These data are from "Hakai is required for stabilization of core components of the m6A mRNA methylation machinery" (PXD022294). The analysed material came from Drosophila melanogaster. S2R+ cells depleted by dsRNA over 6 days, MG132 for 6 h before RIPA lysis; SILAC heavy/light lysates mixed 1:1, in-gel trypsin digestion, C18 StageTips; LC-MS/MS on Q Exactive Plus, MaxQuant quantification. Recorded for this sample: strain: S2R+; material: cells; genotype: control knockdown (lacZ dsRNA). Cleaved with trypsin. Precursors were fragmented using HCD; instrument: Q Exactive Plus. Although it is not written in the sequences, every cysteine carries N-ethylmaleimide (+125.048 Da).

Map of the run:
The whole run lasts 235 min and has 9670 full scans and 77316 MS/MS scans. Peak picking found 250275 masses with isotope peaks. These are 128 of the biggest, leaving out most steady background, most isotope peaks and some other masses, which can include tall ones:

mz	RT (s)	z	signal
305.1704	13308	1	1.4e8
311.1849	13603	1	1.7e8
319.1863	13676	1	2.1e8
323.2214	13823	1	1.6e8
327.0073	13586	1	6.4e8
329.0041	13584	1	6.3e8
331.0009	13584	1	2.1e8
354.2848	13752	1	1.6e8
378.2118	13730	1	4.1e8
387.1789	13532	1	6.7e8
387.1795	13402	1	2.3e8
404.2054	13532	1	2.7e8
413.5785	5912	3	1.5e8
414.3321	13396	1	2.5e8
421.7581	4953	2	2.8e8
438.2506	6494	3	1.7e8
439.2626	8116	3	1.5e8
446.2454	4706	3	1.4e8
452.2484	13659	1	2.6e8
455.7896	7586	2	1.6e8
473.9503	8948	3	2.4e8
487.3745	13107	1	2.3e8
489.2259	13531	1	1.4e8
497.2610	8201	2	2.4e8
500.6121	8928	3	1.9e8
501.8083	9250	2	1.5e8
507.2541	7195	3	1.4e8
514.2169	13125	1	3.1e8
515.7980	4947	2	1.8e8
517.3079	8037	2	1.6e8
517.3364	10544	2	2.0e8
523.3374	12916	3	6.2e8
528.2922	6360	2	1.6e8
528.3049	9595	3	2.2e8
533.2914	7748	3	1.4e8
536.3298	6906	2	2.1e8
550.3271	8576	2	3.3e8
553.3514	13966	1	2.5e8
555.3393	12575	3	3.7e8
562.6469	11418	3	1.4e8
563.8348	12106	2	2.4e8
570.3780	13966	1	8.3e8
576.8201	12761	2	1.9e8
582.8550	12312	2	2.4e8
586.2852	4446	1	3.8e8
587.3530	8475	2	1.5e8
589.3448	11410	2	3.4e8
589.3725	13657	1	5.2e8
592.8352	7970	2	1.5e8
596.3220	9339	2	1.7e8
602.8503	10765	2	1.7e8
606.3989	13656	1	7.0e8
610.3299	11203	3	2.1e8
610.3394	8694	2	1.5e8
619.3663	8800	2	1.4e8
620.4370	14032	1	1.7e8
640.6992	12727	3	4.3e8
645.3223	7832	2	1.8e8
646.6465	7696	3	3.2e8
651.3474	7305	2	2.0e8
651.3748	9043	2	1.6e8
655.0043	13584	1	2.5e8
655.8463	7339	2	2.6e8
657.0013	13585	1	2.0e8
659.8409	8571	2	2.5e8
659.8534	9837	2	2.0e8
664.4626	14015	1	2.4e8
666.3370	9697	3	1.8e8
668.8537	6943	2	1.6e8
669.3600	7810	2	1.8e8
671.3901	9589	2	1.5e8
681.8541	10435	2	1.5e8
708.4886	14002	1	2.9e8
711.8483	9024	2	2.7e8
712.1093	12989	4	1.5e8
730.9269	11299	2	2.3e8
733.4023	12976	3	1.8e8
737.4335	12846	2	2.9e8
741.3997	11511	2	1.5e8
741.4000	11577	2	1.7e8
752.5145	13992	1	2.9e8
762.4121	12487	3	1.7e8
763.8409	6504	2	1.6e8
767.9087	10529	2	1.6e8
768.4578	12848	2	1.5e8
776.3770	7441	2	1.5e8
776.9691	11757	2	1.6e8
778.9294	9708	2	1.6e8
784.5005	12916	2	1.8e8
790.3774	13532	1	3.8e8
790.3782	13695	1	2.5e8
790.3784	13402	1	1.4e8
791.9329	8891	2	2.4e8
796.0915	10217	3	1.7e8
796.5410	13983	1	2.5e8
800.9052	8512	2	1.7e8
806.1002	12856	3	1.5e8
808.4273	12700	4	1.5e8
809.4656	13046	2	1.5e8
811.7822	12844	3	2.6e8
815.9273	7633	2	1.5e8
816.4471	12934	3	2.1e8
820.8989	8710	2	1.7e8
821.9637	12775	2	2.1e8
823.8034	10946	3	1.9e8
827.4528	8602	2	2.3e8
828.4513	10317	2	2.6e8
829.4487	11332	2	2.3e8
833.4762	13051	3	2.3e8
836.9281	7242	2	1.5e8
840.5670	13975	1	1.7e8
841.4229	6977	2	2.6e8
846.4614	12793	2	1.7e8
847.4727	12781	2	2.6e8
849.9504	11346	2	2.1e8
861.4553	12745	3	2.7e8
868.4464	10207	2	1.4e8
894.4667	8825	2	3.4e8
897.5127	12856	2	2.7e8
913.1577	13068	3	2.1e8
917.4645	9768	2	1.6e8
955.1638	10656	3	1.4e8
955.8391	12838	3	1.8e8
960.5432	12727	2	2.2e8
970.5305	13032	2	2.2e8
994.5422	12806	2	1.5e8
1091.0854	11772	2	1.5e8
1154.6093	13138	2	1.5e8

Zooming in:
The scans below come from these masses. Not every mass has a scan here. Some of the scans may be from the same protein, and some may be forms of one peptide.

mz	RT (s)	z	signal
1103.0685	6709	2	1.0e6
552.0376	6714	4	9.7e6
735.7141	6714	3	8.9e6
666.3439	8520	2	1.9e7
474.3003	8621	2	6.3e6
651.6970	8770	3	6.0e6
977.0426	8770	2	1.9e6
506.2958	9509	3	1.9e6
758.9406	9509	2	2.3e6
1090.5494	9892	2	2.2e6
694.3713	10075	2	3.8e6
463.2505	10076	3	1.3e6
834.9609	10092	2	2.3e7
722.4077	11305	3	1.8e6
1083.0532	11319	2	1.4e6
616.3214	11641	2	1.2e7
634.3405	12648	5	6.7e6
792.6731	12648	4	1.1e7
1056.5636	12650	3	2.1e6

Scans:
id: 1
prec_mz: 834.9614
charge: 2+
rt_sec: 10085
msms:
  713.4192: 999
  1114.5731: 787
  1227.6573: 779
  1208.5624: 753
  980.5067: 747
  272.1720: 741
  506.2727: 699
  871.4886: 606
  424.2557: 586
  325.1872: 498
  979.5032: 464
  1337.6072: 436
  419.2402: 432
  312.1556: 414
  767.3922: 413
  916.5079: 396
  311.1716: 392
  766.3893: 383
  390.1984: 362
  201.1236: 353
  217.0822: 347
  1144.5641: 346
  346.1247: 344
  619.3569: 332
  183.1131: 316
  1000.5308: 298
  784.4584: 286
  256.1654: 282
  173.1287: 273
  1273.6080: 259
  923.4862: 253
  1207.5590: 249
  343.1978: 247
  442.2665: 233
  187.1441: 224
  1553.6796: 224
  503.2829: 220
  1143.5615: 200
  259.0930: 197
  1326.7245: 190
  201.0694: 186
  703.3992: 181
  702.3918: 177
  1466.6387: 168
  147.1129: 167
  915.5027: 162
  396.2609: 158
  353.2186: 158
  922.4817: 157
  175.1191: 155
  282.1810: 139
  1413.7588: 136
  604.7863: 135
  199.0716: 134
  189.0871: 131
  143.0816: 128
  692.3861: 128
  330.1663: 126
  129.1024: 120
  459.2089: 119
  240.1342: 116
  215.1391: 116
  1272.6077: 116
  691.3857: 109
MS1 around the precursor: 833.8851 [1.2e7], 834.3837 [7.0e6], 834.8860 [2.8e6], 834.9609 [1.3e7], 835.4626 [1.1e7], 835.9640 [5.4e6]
Fragment ions: 147.1129 [y1 +K], 390.1984 [y3 +NE], 503.2829 [y4 +L], 713.4192 [y6 +PL], 784.4584 [y7 +A], 871.4886 [y8 +S], 1000.5308 [y9 +E], 1114.5731 [y10 +N], 1227.6573 [y11 +L], 1326.7245 [y12 +V], 1413.7588 [y13 +S], 143.0816 [b2 +AA], 256.1654 [b3 +L], 343.1978 [b4 +S], 442.2665 [b5 +V], 129.1024 [y1-H2O], 325.1872 [b4-H2O], 424.2557 [b5-H2O], 282.1810 [APL internal]
Ranked matches:
1) AALSVLNESAPLLNEK (confidence 0.99)
Probable co-eluting peptide: ISEECGGVM[Oxidation]ISFPR, charge 2, m/z 833.38; its peaks: 175.1191 [y1], 201.1236 [b2], 272.1720 [y2], 330.1663 [b3], 419.2402 [y3], 459.2089 [b4], 506.2727 [y4], 619.3569 [y5], 766.3893 [y6], 922.4817 [y8], 979.5032 [y9], 1207.5590 [y10]

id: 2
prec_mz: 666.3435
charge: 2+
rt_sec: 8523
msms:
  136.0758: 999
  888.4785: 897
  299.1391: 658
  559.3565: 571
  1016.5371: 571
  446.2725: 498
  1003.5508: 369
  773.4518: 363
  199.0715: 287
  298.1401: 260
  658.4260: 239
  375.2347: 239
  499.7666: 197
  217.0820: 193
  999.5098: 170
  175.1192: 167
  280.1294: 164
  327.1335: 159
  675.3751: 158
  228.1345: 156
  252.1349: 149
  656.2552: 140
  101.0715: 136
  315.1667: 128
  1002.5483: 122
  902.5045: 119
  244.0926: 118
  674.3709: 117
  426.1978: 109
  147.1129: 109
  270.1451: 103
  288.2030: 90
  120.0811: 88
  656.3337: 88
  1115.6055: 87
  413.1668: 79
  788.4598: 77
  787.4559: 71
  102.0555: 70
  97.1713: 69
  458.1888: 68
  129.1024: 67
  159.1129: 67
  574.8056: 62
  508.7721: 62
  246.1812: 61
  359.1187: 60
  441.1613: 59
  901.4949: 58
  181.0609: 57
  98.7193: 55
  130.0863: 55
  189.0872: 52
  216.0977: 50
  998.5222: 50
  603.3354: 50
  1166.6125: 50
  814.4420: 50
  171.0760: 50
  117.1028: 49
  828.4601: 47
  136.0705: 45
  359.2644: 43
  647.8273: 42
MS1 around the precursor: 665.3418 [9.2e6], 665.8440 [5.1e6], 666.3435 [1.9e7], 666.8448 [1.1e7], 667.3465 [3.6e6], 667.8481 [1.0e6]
Fragment ions: 175.1192 [y1 +R], 288.2030 [y2 +L], 375.2347 [y3 +S], 446.2725 [y4 +A], 559.3565 [y5 +I], 658.4260 [y6 +V], 773.4518 [y7 +D], 888.4785 [y8 +D], 1016.5371 [y9 +Q], 508.7721 [y9 2+], 1115.6055 [y10 +V], 217.0820 [b2 +ES], 998.5222 [y9-H2O], 999.5098 [y9-NH3], 499.7666 [y9-H2O 2+], 199.0715 [b2-H2O], 298.1401 [b3-H2O], 426.1978 [b4-H2O], 656.2552 [b6-H2O], 102.0555 [a1], 189.0872 [a2], 216.0977 [QD-CO internal], 228.1345 [VQ internal], 244.0926 [QD internal], 315.1667 [SVQ internal], 359.1187 [QDD internal], 458.1888 [VQDD internal], 101.0715 [imm Q]
Ranked matches:
1) ESVQDDVIASLR (confidence 0.99)
Probable co-eluting peptide: YYTNLADELVK, charge 2, m/z 664.84; its peaks: 147.1129 [y1], 246.1812 [y2], 327.1335 [b2], 359.2644 [y3], 603.3354 [y5], 674.3709 [y6], 787.4559 [y7], 901.4949 [y8], 1002.5483 [y9]

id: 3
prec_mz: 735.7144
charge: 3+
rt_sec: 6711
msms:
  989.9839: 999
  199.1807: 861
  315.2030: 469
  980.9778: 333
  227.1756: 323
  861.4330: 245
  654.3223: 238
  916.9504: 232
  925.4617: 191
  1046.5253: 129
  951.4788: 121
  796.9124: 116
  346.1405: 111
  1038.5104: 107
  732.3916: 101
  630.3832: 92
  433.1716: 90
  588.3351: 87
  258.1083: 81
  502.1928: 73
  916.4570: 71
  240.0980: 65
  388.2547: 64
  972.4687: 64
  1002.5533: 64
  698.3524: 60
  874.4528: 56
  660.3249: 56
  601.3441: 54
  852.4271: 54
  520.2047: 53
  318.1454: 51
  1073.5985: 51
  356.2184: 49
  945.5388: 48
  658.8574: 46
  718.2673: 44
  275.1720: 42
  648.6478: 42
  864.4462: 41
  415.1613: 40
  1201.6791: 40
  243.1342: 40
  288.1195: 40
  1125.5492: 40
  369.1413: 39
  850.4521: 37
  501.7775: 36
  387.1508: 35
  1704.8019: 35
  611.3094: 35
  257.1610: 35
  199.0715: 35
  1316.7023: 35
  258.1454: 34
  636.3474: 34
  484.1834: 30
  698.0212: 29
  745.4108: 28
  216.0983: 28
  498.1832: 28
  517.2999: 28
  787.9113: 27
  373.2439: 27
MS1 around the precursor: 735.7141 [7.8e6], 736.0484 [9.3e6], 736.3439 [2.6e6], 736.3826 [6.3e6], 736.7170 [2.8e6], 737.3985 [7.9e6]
Fragment ions: 275.1720 [y2 +QK], 388.2547 [y3 +L], 517.2999 [y4 +E], 630.3832 [y5 +L], 745.4108 [y6 +D], 874.4528 [y7 +E], 1002.5533 [y8 +K], 501.7775 [y8 2+], 1201.6791 [y10 +AK], 601.3441 [y10 2+], 1316.7023 [y11 +D], 658.8574 [y11 2+], 732.3916 [y12 2+ +F], 796.9124 [y13 2+ +E], 861.4330 [y14 2+ +E], 925.4617 [y15 2+ +Q], 989.9839 [y16 2+ +E], 660.3249 [y16 3+], 1046.5253 [y17 2+ +I], 698.0212 [y17 3+], 227.1756 [b2 +LI], 356.2184 [b3 +E], 257.1610 [y2-H2O], 258.1454 [y2-NH3], 787.9113 [y13-H2O 2+], 852.4271 [y14-H2O 2+], 916.4570 [y15-H2O 2+], 916.9504 [y15-NH3 2+], 980.9778 [y16-H2O 2+], 199.1807 [a2], 240.0980 [EQ-H2O internal], 243.1342 [IE internal], 258.1083 [EQ internal], 369.1413 [EQE-H2O internal], 387.1508 [EQE internal], 698.3524 [y17 3+ 13C]
Ranked matches:
1) LIEQEEFDAKKEDLELQK (confidence 0.99)

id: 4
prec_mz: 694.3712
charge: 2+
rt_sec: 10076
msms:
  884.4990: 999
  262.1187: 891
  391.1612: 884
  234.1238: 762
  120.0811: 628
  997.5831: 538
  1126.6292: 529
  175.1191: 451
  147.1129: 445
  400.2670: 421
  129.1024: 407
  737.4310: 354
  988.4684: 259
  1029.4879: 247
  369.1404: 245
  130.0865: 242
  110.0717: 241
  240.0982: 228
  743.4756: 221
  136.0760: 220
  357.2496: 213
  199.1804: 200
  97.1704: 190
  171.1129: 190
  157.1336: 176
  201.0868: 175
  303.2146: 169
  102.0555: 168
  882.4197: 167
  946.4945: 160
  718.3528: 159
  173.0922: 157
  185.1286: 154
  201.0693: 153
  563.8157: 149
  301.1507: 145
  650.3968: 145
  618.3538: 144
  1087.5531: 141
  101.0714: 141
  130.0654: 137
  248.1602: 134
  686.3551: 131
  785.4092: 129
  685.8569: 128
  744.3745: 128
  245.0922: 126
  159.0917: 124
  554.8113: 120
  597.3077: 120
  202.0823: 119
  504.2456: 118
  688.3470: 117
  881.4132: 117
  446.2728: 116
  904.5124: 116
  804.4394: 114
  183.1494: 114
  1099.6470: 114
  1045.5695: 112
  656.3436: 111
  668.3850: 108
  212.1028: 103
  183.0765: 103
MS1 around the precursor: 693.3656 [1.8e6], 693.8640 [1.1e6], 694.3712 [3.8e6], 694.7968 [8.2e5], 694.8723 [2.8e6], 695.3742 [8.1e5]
Fragment ions: 175.1191 [y1 +R], 303.2146 [y2 +K], 650.3968 [y5 +TFV], 737.4310 [y6 +S], 884.4990 [y7 +F], 997.5831 [y8 +I], 1126.6292 [y9 +E], 563.8157 [y9 2+], 262.1187 [b2 +NF], 391.1612 [b3 +E], 504.2456 [b4 +I], 554.8113 [y9-H2O 2+], 245.0922 [b2-NH3], 234.1238 [a2], 685.8569 [parent-NH3 2+], 102.0555 [imm E], 120.0811 [imm F], 686.3551 [parent-NH3 2+ 13C]
Ranked matches:
1) NFEIFSTFVKR (confidence 0.99)

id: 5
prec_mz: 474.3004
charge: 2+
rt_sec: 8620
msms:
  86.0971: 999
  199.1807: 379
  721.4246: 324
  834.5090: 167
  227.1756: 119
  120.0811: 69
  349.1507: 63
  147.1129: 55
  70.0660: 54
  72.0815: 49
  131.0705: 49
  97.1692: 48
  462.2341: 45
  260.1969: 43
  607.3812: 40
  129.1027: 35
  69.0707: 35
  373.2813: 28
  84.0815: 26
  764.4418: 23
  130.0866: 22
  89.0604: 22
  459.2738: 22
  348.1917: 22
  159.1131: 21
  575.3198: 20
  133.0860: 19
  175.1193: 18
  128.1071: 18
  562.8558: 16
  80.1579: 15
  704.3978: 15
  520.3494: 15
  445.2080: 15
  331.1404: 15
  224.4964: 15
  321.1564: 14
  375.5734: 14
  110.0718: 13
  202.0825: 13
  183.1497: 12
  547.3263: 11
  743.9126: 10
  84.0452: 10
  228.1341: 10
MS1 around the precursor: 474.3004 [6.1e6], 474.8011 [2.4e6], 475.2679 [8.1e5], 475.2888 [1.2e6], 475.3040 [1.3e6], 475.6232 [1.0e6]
Fragment ions: 147.1129 [y1 +K], 260.1969 [y2 +L], 373.2813 [y3 +L], 520.3494 [y4 +F], 607.3812 [y5 +S], 721.4246 [y6 +N], 834.5090 [y7 +L], 227.1756 [b2 +IL], 575.3198 [b5 +NSF], 129.1027 [y1-H2O], 130.0866 [y1-NH3], 704.3978 [y6-NH3], 199.1807 [a2], 547.3263 [a5], 202.0825 [NS internal], 228.1341 [LN internal], 331.1404 [NSF-H2O internal], 348.1917 [SFL internal], 349.1507 [NSF internal], 462.2341 [LNSF internal], 84.0815 [imm K-NH3], 86.0971 [imm L/I], 120.0811 [imm F]
Ranked matches:
1) ILNSFLLK (confidence 0.99)

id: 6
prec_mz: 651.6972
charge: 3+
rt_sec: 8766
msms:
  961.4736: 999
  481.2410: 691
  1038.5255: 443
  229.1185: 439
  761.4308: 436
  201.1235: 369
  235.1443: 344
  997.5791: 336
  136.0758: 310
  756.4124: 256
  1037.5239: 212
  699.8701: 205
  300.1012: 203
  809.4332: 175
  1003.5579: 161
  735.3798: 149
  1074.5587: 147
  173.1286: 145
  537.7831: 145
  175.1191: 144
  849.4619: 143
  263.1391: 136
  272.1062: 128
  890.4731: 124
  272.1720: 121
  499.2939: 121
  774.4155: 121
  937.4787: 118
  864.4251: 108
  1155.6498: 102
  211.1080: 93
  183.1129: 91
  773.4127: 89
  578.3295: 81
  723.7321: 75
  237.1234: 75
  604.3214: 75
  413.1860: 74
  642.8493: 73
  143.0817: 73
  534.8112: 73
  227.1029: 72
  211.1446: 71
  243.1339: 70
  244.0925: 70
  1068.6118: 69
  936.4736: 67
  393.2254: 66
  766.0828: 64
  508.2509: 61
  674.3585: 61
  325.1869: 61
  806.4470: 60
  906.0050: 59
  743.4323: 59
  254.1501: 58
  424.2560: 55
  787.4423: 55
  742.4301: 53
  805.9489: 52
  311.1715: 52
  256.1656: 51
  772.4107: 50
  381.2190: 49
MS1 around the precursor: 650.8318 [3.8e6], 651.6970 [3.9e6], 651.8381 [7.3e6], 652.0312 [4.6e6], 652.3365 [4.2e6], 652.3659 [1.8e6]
Compared with scan 1, the neutral mass is about 284.16 Da heavier. The peaks in common include scan 1's b2 and b3. Shifted by that mass: scan 1's y3 to 674.3585 (y5 here), y4 to 787.4423 (y6 here), y6 to 997.5791 (y8 here), y7 to 1068.6118 (y9 here), y8 to 1155.6498 (y10 here).
Fragment ions: 175.1191 [y1 +R], 674.3585 [y5], 787.4423 [y6 +L], 997.5791 [y8 +PL], 499.2939 [y8 2+], 1068.6118 [y9 +A], 534.8112 [y9 2+], 1155.6498 [y10 +S], 578.3295 [y10 2+], 642.8493 [y11 2+ +E], 699.8701 [y12 2+ +N], 756.4124 [y13 2+ +L], 805.9489 [y14 2+ +V], 849.4619 [y15 2+ +S], 906.0050 [y16 2+ +L], 143.0817 [b2 +AA], 256.1656 [b3 +L], 325.1869 [b4-H2O], 424.2560 [b5-H2O], 806.4470 [y14 2+ 13C]
Ranked matches:
1) AALSVLNESAPLLNEKQR (confidence 0.99)
Probable co-eluting peptide: EVLPENLDFAR, charge 2, m/z 651.84; its peaks: 229.1185 [b2], 393.2254 [y3], 508.2509 [y4], 735.3798 [y6], 864.4251 [y7], 961.4736 [y8], 1074.5587 [y9]

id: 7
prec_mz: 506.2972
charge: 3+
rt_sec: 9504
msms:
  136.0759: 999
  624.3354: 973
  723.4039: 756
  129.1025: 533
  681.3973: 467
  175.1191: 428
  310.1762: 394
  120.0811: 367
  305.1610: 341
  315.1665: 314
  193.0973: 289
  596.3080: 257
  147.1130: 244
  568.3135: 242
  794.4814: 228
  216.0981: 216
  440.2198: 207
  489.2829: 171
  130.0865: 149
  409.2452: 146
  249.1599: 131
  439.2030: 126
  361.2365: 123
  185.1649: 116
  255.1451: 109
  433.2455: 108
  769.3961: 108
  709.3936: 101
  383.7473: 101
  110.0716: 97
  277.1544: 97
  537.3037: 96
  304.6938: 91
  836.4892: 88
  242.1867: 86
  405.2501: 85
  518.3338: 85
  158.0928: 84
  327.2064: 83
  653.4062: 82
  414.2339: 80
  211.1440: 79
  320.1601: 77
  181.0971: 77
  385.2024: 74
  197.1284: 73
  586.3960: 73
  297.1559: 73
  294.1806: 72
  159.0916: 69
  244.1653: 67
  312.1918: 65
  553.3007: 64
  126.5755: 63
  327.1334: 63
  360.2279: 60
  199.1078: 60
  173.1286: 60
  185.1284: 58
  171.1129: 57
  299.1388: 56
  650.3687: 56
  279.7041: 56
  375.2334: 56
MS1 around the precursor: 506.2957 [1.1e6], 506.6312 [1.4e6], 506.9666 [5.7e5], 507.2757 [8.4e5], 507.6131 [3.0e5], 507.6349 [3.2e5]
Fragment ions: 147.1130 [y1 +K], 310.1762 [y2 +Y], 409.2452 [y3 +V], 537.3037 [y4 +Q], 624.3354 [y5 +S], 723.4039 [y6 +V], 836.4892 [y7 +I], 242.1867 [b2 +IK], 518.3338 [b4 +IY], 681.3973 [b5 +Y], 794.4814 [b6 +I], 129.1025 [y1-H2O], 130.0865 [y1-NH3], 653.4062 [a5], 216.0981 [SQ internal], 249.1599 [IY-CO internal], 277.1544 [IY internal], 297.1559 [VSQ-H2O internal], 299.1388 [YY-CO internal], 315.1665 [VSQ internal], 327.1334 [YY internal], 405.2501 [KIY internal], 414.2339 [VSQV internal], 440.2198 [IYY internal], 553.3007 [IYYI internal], 568.3135 [KIYY internal], 136.0759 [imm Y]
Ranked matches:
1) IKIYYIVSQVYK (confidence 0.99)

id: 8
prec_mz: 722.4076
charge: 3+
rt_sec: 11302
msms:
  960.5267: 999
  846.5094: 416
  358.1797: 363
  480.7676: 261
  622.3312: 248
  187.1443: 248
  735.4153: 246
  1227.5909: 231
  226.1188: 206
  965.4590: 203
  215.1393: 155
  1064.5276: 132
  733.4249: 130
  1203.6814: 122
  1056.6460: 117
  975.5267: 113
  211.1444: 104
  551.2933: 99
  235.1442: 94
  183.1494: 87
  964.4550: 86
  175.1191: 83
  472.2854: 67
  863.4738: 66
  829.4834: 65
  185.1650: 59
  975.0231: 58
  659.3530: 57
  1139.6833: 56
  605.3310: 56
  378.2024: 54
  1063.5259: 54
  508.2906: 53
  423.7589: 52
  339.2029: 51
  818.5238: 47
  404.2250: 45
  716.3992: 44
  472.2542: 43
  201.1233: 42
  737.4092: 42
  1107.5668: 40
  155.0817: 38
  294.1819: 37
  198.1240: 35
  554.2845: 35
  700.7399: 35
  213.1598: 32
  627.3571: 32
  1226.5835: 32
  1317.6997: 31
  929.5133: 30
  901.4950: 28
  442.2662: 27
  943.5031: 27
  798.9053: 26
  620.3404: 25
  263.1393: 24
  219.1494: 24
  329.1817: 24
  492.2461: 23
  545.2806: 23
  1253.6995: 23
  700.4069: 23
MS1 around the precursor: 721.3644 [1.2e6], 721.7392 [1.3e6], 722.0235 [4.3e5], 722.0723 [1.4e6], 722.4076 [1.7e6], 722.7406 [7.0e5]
Fragment ions: 175.1191 [y1 +R], 404.2250 [y3 +TQ], 551.2933 [y4 +F], 622.3312 [y5 +A], 735.4153 [y6 +I], 863.4738 [y7 +Q], 960.5267 [y8 +P], 480.7676 [y8 2+], 1107.5668 [y9 +M[Oxidation]], 554.2845 [y9 2+], 1317.6997 [y11 +PL], 659.3530 [y11 2+], 620.3404 [b5], 733.4249 [b6 +L], 846.5094 [b7 +L], 423.7589 [b7 2+], 472.2854 [b8 2+ +P], 1056.6460 [b9 +L], 1203.6814 [b10 +M[Oxidation]], 943.5031 [y8-NH3], 472.2542 [y8-NH3 2+], 545.2806 [y9-H2O 2+], 1253.6995 [y11-CH4SO], 627.3571 [y11-CH4SO 2+], 716.3992 [b6-NH3], 829.4834 [b7-NH3], 1139.6833 [b10-CH4SO], 700.4069 [parent-CH4SO 3+], 183.1494 [LP-CO internal], 198.1240 [PQ-CO internal], 211.1444 [LP internal], 226.1188 [PQ internal], 329.1817 [TNL internal], 339.2029 [PQI internal], 358.1797 [PLM[Oxidation] internal], 378.2024 [IYT internal], 442.2662 [TNLL internal], 492.2461 [IYTN internal], 700.7399 [parent-CH4SO 3+ 13C]
Ranked matches:
1) KIYTNLLPLM[Oxidation]PQIAFTQR via the M+2 peak (confidence 0.99)

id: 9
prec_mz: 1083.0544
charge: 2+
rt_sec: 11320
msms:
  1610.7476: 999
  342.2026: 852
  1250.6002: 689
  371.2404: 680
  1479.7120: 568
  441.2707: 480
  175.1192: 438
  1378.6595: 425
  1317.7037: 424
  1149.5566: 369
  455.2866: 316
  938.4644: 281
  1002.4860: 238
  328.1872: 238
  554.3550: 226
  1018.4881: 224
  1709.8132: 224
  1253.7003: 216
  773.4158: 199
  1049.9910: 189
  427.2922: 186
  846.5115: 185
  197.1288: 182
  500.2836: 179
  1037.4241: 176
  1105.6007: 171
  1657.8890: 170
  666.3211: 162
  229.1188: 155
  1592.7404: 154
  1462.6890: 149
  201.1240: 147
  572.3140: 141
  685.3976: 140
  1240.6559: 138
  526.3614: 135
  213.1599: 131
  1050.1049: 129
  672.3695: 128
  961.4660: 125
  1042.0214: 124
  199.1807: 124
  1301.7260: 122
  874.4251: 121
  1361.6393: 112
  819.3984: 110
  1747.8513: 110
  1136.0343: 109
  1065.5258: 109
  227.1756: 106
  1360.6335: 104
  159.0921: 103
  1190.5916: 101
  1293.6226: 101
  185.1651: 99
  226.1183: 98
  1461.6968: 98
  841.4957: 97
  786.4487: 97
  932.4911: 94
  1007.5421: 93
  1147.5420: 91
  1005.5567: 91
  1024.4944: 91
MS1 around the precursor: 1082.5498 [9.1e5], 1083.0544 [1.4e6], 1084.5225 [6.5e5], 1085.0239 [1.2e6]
Fragment ions: 175.1192 [y1 +R], 371.2404 [y3 +PV], 500.2836 [y4 +E], 672.3695 [y6 +TA], 773.4158 [y7 +T], 1002.4860 [y9 +ND], 1149.5566 [y10 +F], 1250.6002 [y11 +T], 1378.6595 [y12 +Q], 1479.7120 [y13 +T], 1610.7476 [y14 +M], 1709.8132 [y15 +V], 227.1756 [b2 +IL], 342.2026 [b3 +D], 455.2866 [b4 +L], 554.3550 [b5 +V], 685.3976 [b6 +M], 786.4487 [b7 +T], 1361.6393 [y12-NH3], 1461.6968 [y13-H2O], 1462.6890 [y13-NH3], 1592.7404 [y14-H2O], 199.1807 [a2], 427.2922 [a4], 526.3614 [a5], 185.1651 [LV-CO internal], 197.1288 [PV internal], 201.1240 [LD-CO internal], 213.1599 [LV internal], 229.1188 [LD internal], 328.1872 [DLV internal], 441.2707 [LDLV internal]
Ranked matches:
1) ILDLVMTQTFNDTTAEPVR via the M+1 peak (confidence 0.99)

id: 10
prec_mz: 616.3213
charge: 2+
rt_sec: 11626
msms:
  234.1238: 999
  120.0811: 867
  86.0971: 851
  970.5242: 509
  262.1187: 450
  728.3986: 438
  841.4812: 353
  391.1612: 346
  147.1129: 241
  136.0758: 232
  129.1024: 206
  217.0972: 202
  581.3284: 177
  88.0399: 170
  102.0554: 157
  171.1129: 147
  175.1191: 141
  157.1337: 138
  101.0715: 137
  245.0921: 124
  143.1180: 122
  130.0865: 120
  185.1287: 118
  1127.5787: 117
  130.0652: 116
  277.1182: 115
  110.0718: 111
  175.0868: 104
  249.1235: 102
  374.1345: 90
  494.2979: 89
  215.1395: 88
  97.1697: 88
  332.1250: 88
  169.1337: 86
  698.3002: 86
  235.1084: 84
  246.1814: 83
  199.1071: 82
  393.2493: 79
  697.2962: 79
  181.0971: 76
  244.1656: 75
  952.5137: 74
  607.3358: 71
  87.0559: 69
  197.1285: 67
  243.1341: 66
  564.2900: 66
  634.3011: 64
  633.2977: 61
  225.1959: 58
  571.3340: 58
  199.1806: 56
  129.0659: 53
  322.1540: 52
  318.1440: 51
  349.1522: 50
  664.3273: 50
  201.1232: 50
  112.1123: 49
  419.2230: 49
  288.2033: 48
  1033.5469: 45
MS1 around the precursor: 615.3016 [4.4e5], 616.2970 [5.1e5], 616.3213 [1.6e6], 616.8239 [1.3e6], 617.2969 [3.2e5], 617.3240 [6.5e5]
Compared with scan 4, the neutral mass is about 156.10 Da lighter. Shared peaks include scan 4's b2 and b3. Moved by the same mass: scan 4's y2 to 147.1129 (y1 here), y5 to 494.2979 (y4 here), y6 to 581.3284 (y5 here), y7 to 728.3986 (y6 here), y8 to 841.4812 (y7 here).
Fragment ions: 147.1129 [y1 +K], 246.1814 [y2 +V], 393.2493 [y3 +F], 494.2979 [y4 +T], 581.3284 [y5 +S], 728.3986 [y6 +F], 841.4812 [y7 +I], 970.5242 [y8 +E], 262.1187 [b2 +NF], 391.1612 [b3 +E], 129.1024 [y1-H2O], 130.0865 [y1-NH3], 952.5137 [y8-H2O], 245.0921 [b2-NH3], 374.1345 [b3-NH3], 633.2977 [b5-H2O], 87.0559 [a1], 234.1238 [a2], 215.1395 [EI-CO internal], 217.0972 [FS-H2O internal], 235.1084 [FS internal], 243.1341 [EI internal], 249.1235 [TF internal], 277.1182 [FE internal], 86.0971 [imm L/I], 102.0554 [imm E], 120.0811 [imm F]
Ranked matches:
1) NFEIFSTFVK (confidence 0.99)

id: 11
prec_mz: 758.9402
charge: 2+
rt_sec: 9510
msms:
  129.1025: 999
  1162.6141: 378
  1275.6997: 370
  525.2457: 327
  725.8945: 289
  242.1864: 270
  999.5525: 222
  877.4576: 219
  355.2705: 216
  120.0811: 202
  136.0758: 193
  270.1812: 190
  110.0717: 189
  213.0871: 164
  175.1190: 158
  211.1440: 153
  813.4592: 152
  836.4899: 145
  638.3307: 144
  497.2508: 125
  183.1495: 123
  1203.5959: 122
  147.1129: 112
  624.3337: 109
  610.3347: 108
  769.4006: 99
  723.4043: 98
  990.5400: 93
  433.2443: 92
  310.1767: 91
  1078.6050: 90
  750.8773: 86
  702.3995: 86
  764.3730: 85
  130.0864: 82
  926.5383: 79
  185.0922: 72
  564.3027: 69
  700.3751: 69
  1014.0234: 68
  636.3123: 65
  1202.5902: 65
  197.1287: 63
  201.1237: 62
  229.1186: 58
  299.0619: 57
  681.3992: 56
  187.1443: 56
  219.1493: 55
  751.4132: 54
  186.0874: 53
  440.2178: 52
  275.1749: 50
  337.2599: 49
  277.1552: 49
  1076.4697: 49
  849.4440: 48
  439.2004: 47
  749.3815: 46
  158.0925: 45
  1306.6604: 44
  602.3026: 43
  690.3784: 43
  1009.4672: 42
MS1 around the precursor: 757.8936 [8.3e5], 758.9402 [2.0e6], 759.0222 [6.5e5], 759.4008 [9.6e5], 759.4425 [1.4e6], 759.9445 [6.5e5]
The same neutral mass as scan 7, in a different charge state and at about the same time. Recurring here: that scan's b2, b5, y1, y2, y5, y6 and y7.
Fragment ions: 147.1129 [y1 +K], 310.1767 [y2 +Y], 624.3337 [y5 +SQV], 723.4043 [y6 +V], 836.4899 [y7 +I], 999.5525 [y8 +Y], 1162.6141 [y9 +Y], 1275.6997 [y10 +I], 702.3995 [y11 2+ +K], 242.1864 [b2 +IK], 355.2705 [b3 +I], 681.3992 [b5 +YY], 129.1025 [y1-H2O], 130.0864 [y1-NH3], 337.2599 [b3-H2O], 440.2178 [IYY internal], 136.0758 [imm Y]
Ranked matches:
1) IKIYYIVSQVYK (confidence 0.99)

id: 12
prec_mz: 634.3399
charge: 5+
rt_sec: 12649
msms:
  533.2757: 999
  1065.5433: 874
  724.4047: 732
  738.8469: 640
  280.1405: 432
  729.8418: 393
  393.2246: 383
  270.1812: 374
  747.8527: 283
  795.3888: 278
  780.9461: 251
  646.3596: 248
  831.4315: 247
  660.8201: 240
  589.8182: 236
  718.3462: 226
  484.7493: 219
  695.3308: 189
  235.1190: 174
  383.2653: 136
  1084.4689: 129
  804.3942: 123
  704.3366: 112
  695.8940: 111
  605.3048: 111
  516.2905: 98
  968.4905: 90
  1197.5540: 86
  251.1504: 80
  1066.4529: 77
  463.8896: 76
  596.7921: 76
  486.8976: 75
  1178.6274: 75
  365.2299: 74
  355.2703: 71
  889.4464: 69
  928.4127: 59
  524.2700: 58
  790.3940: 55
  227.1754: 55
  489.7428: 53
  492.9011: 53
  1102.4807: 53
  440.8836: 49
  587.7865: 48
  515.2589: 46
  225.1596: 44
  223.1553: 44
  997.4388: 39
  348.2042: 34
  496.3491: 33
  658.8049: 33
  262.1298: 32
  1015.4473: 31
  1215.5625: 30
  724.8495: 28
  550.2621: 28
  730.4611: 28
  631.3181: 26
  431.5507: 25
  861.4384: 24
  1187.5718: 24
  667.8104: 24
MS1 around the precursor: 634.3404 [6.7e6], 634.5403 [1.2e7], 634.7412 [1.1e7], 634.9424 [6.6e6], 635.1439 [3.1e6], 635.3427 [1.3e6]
Fragment ions: 516.2905 [y4], 631.3181 [y5 +D], 718.3462 [y6 +S], 831.4315 [y7 +L], 968.4905 [y8 +H], 484.7493 [y8 2+], 1065.5433 [y9 +P], 533.2757 [y9 2+], 1178.6274 [y10 +L], 589.8182 [y10 2+], 646.3596 [y11 2+ +I], 695.8940 [y12 2+ +V], 724.4047 [y13 2+ +G], 780.9461 [y14 2+ +L], 280.1405 [b3 +AAH], 393.2246 [b4 +I], 605.3048 [b6 +PD], 515.2589 [b10 2+], 596.7921 [b11 2+ +Y], 660.8201 [b12 2+ +Q], 440.8836 [b12 3+], 704.3366 [b13 2+ +S], 747.8527 [b14 2+ +S], 804.3942 [b15 2+ +I], 889.4464 [b17 2+ +LG], 524.2700 [y9-H2O 2+], 262.1298 [b3-H2O], 587.7865 [b11-H2O 2+], 695.3308 [b13-H2O 2+], 738.8469 [b14-H2O 2+], 795.3888 [b15-H2O 2+], 365.2299 [a4], 223.1553 [HI-CO internal], 227.1754 [IL internal], 235.1190 [PH internal], 251.1504 [HI internal], 270.1812 [LGV internal], 348.2042 [HIP internal], 383.2653 [ILGV internal], 550.2621 [PDISH internal]
Ranked matches:
1) AAHIPDISHSYQSSILGVILPHLSDVNQR (confidence 0.99)

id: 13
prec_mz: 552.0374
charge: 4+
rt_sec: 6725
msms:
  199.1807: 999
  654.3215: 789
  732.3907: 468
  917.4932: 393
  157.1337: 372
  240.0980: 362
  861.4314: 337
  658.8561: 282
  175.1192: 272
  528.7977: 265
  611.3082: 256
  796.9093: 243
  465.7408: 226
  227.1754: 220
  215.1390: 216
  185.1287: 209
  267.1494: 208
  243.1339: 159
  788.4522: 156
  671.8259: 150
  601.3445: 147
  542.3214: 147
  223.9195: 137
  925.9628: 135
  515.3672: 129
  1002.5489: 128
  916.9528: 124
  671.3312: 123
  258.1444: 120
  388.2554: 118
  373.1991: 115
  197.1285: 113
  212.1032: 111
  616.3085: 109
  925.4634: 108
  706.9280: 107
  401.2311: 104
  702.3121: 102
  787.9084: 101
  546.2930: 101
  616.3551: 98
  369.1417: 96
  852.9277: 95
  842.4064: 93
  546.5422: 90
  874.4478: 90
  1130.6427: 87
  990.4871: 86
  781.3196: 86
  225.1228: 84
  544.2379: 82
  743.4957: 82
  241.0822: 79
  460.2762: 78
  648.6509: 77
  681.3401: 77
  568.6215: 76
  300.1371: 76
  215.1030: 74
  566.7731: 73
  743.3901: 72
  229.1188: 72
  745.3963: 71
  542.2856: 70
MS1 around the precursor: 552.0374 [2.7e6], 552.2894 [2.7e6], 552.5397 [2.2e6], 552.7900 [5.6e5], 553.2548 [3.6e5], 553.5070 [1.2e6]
Same neutral mass as scan 3, at another charge and at about the same time. Recurring here: scan 3's y7, y8, y10 2+, y11 2+, y12 2+, y13 2+, y14 2+ and y15 2+.
Fragment ions: 388.2554 [y3 +LQK], 874.4478 [y7], 1002.5489 [y8 +K], 1130.6427 [y9 +K], 601.3445 [y10 2+ +A], 401.2311 [y10 3+], 658.8561 [y11 2+ +D], 732.3907 [y12 2+ +F], 796.9093 [y13 2+ +E], 861.4314 [y14 2+ +E], 925.4634 [y15 2+ +Q], 227.1754 [b2 +LI], 258.1444 [y2-NH3], 787.9084 [y13-H2O 2+], 852.9277 [y14-NH3 2+], 916.9528 [y15-NH3 2+], 199.1807 [a2], 925.9628 [y15 2+ 13C]
Ranked matches:
1) LIEQEEFDAKKEDLELQK (confidence 0.99)

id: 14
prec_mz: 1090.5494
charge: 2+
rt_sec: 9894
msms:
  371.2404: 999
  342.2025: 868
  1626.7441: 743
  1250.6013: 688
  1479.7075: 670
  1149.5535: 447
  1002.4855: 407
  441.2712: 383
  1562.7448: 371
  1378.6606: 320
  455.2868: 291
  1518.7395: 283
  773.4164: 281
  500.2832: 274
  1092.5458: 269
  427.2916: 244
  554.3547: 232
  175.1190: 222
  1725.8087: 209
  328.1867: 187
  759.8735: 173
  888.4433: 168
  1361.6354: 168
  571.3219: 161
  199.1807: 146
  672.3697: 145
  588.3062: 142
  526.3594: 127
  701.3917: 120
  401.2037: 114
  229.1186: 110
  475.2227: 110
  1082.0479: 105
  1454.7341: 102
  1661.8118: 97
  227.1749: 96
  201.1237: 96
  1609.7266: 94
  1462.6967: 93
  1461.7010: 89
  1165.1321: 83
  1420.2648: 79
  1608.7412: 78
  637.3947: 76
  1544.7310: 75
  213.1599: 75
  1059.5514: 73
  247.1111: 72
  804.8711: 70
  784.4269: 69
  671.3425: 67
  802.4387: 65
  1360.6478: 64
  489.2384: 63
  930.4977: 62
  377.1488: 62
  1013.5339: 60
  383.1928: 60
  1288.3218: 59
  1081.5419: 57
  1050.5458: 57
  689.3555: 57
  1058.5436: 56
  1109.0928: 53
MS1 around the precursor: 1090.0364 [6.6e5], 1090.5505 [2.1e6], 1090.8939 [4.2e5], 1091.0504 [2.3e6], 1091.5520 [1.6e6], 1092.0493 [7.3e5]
Fragment ions: 175.1190 [y1 +R], 371.2404 [y3 +PV], 500.2832 [y4 +E], 571.3219 [y5 +A], 672.3697 [y6 +T], 773.4164 [y7 +T], 888.4433 [y8 +D], 1002.4855 [y9 +N], 1149.5535 [y10 +F], 1250.6013 [y11 +T], 1378.6606 [y12 +Q], 1479.7075 [y13 +T], 1626.7441 [y14 +M[Oxidation]], 1725.8087 [y15 +V], 227.1749 [b2 +IL], 342.2025 [b3 +D], 455.2868 [b4 +L], 554.3547 [b5 +V], 701.3917 [b6 +M[Oxidation]], 802.4387 [b7 +T], 930.4977 [b8 +Q], 1360.6478 [y12-H2O], 1361.6354 [y12-NH3], 1461.7010 [y13-H2O], 1562.7448 [y14-CH4SO], 1608.7412 [y14-H2O], 1609.7266 [y14-NH3], 804.8711 [y14-H2O 2+], 1661.8118 [y15-CH4SO], 637.3947 [b6-CH4SO], 784.4269 [b7-H2O], 1013.5339 [b9-H2O], 199.1807 [a2], 427.2916 [a4], 526.3594 [a5], 1058.5436 [parent-CH4SO 2+], 1081.5419 [parent-H2O 2+], 201.1237 [LD-CO internal], 213.1599 [LV internal], 229.1186 [LD internal], 247.1111 [VM[Oxidation] internal], 328.1867 [DLV internal], 377.1488 [M[Oxidation]TQ internal], 441.2712 [LDLV internal], 475.2227 [DLVM[Oxidation] internal], 1082.0479 [parent-H2O 2+ 13C], 1462.6967 [y13-H2O 13C]
Ranked matches:
1) ILDLVM[Oxidation]TQTFNDTTAEPVR (confidence 0.99)

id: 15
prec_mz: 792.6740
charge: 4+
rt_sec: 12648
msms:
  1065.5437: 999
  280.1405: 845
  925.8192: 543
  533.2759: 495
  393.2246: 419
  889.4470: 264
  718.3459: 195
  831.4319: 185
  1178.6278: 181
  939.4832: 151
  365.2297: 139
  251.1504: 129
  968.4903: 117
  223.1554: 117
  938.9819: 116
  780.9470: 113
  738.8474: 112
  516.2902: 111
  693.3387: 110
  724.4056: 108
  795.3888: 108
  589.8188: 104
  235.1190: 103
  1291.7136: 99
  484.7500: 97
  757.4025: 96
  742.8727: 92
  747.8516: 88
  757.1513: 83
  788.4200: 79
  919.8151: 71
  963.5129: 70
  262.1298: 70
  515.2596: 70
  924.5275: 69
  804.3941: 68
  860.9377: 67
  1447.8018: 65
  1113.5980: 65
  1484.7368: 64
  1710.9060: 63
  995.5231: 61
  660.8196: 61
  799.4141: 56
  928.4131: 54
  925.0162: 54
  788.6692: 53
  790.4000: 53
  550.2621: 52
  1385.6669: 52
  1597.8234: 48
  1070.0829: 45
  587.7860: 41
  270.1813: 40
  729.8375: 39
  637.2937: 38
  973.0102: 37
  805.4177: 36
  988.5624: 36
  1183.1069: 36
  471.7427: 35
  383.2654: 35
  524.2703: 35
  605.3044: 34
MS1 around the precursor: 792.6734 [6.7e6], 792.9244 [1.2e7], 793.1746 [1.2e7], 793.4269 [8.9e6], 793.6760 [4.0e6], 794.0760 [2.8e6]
Same neutral mass as scan 12, in a different charge state and at about the same time. Recurring here: that scan's y8, y8 2+, y9, y9 2+, y10, y10 2+, y13 2+ and y14 2+.
Fragment ions: 516.2902 [y4], 718.3459 [y6 +SD], 831.4319 [y7 +L], 968.4903 [y8 +H], 484.7500 [y8 2+], 1065.5437 [y9 +P], 533.2759 [y9 2+], 1178.6278 [y10 +L], 589.8188 [y10 2+], 1291.7136 [y11 +I], 1447.8018 [y13 +GV], 724.4056 [y13 2+], 780.9470 [y14 2+ +L], 924.5275 [y17 2+ +SSI], 1070.0829 [y19 2+ +YQ], 1113.5980 [y20 2+ +S], 788.4200 [y21 3+ +H], 925.8192 [y25 3+], 963.5129 [y26 3+ +I], 757.1513 [y27 4+ +H], 280.1405 [b3 +AAH], 393.2246 [b4 +I], 605.3044 [b6 +PD], 805.4177 [b8 +IS], 471.7427 [b9 2+ +H], 515.2596 [b10 2+ +S], 660.8196 [b12 2+ +YQ], 747.8516 [b14 2+ +SS], 804.3941 [b15 2+ +I], 860.9377 [b16 2+ +L], 889.4470 [b17 2+ +G], 938.9819 [b18 2+ +V], 995.5231 [b19 2+ +I], 524.2703 [y9-H2O 2+], 262.1298 [b3-H2O], 587.7860 [b11-H2O 2+], 738.8474 [b14-H2O 2+], 795.3888 [b15-H2O 2+], 365.2297 [a4], 223.1554 [HI-CO internal], 235.1190 [PH internal], 251.1504 [HI internal], 270.1813 [LGV internal], 383.2654 [ILGV internal], 550.2621 [PDISH internal], 637.2937 [PDISHS internal], 757.4025 [y27 4+ 13C], 939.4832 [b18 2+ 13C]
Ranked matches:
1) AAHIPDISHSYQSSILGVILPHLSDVNQR (confidence 0.99)

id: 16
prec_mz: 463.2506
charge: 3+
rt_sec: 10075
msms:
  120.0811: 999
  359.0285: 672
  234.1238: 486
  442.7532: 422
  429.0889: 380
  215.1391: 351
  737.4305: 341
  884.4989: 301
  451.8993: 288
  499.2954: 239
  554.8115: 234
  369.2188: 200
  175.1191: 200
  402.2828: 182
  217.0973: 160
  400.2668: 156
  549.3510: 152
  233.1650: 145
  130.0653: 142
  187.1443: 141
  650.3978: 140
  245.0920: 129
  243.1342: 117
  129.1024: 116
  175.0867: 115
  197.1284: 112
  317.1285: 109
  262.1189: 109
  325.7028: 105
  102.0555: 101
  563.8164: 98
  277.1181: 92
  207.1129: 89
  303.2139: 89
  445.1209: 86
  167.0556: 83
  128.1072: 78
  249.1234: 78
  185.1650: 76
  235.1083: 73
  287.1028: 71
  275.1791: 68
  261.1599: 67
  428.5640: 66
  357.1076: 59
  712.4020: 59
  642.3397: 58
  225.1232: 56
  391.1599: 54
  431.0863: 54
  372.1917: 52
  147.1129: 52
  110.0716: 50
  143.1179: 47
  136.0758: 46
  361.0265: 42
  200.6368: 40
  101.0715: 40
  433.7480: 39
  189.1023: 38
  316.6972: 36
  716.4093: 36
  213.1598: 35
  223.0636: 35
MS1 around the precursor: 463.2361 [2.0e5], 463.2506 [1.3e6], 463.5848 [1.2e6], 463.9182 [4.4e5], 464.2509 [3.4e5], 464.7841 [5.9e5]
The same neutral mass as scan 4, in a different charge state and at about the same time. Recurring here: scan 4's b2, b3, y1, y2, y5, y6, y7 and y9 2+.
Fragment ions: 175.1191 [y1 +R], 303.2139 [y2 +K], 402.2828 [y3 +V], 549.3510 [y4 +F], 275.1791 [y4 2+], 650.3978 [y5 +T], 325.7028 [y5 2+], 737.4305 [y6 +S], 369.2188 [y6 2+], 884.4989 [y7 +F], 442.7532 [y7 2+], 499.2954 [y8 2+ +I], 563.8164 [y9 2+ +E], 262.1189 [b2 +NF], 391.1599 [b3 +E], 316.6972 [y5-H2O 2+], 433.7480 [y7-H2O 2+], 554.8115 [y9-H2O 2+], 245.0920 [b2-NH3], 234.1238 [a2], 207.1129 [FS-CO internal], 215.1391 [EI-CO internal], 217.0973 [FS-H2O internal], 225.1232 [EI-H2O internal], 233.1650 [IF-CO internal], 235.1083 [FS internal], 243.1342 [EI internal], 249.1234 [TF internal], 261.1599 [IF internal], 277.1181 [FE internal], 102.0555 [imm E], 120.0811 [imm F]
Ranked matches:
1) NFEIFSTFVKR (confidence 0.99)

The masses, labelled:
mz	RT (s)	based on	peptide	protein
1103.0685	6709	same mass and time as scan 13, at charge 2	LIEQEEFDAKKEDLELQK	Mms19
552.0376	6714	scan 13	LIEQEEFDAKKEDLELQK	Mms19
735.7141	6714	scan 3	LIEQEEFDAKKEDLELQK	Mms19
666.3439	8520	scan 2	ESVQDDVIASLR	Mms19
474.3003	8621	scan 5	ILNSFLLK	Mms19
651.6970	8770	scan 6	AALSVLNESAPLLNEKQR	Mms19
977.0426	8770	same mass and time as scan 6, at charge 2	AALSVLNESAPLLNEKQR	Mms19
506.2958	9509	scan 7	IKIYYIVSQVYK	Mms19
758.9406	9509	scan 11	IKIYYIVSQVYK	Mms19
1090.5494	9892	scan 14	ILDLVM[Oxidation]TQTFNDTTAEPVR	Mms19
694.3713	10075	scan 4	NFEIFSTFVKR	Mms19
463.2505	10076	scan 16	NFEIFSTFVKR	Mms19
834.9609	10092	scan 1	AALSVLNESAPLLNEK	Mms19
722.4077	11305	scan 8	KIYTNLLPLM[Oxidation]PQIAFTQR via the M+2 peak	Mms19
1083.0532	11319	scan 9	ILDLVMTQTFNDTTAEPVR via the M+1 peak	Mms19
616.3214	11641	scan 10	NFEIFSTFVK	Mms19
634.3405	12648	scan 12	AAHIPDISHSYQSSILGVILPHLSDVNQR	Mms19
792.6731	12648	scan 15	AAHIPDISHSYQSSILGVILPHLSDVNQR	Mms19
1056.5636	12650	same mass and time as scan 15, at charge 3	AAHIPDISHSYQSSILGVILPHLSDVNQR	Mms19

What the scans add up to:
- Scans 1, 2, 3, 4, 5, 6, 7, 8, 9, 10, 11, 12, 13, 14, 15 and 16: 11 peptides of MMS19 nucleotide excision repair protein (Mms19, Q95U54). These scans cover residues 324-352, 376-383, 395-406, 423-470 and 516-563 of its 959 residues.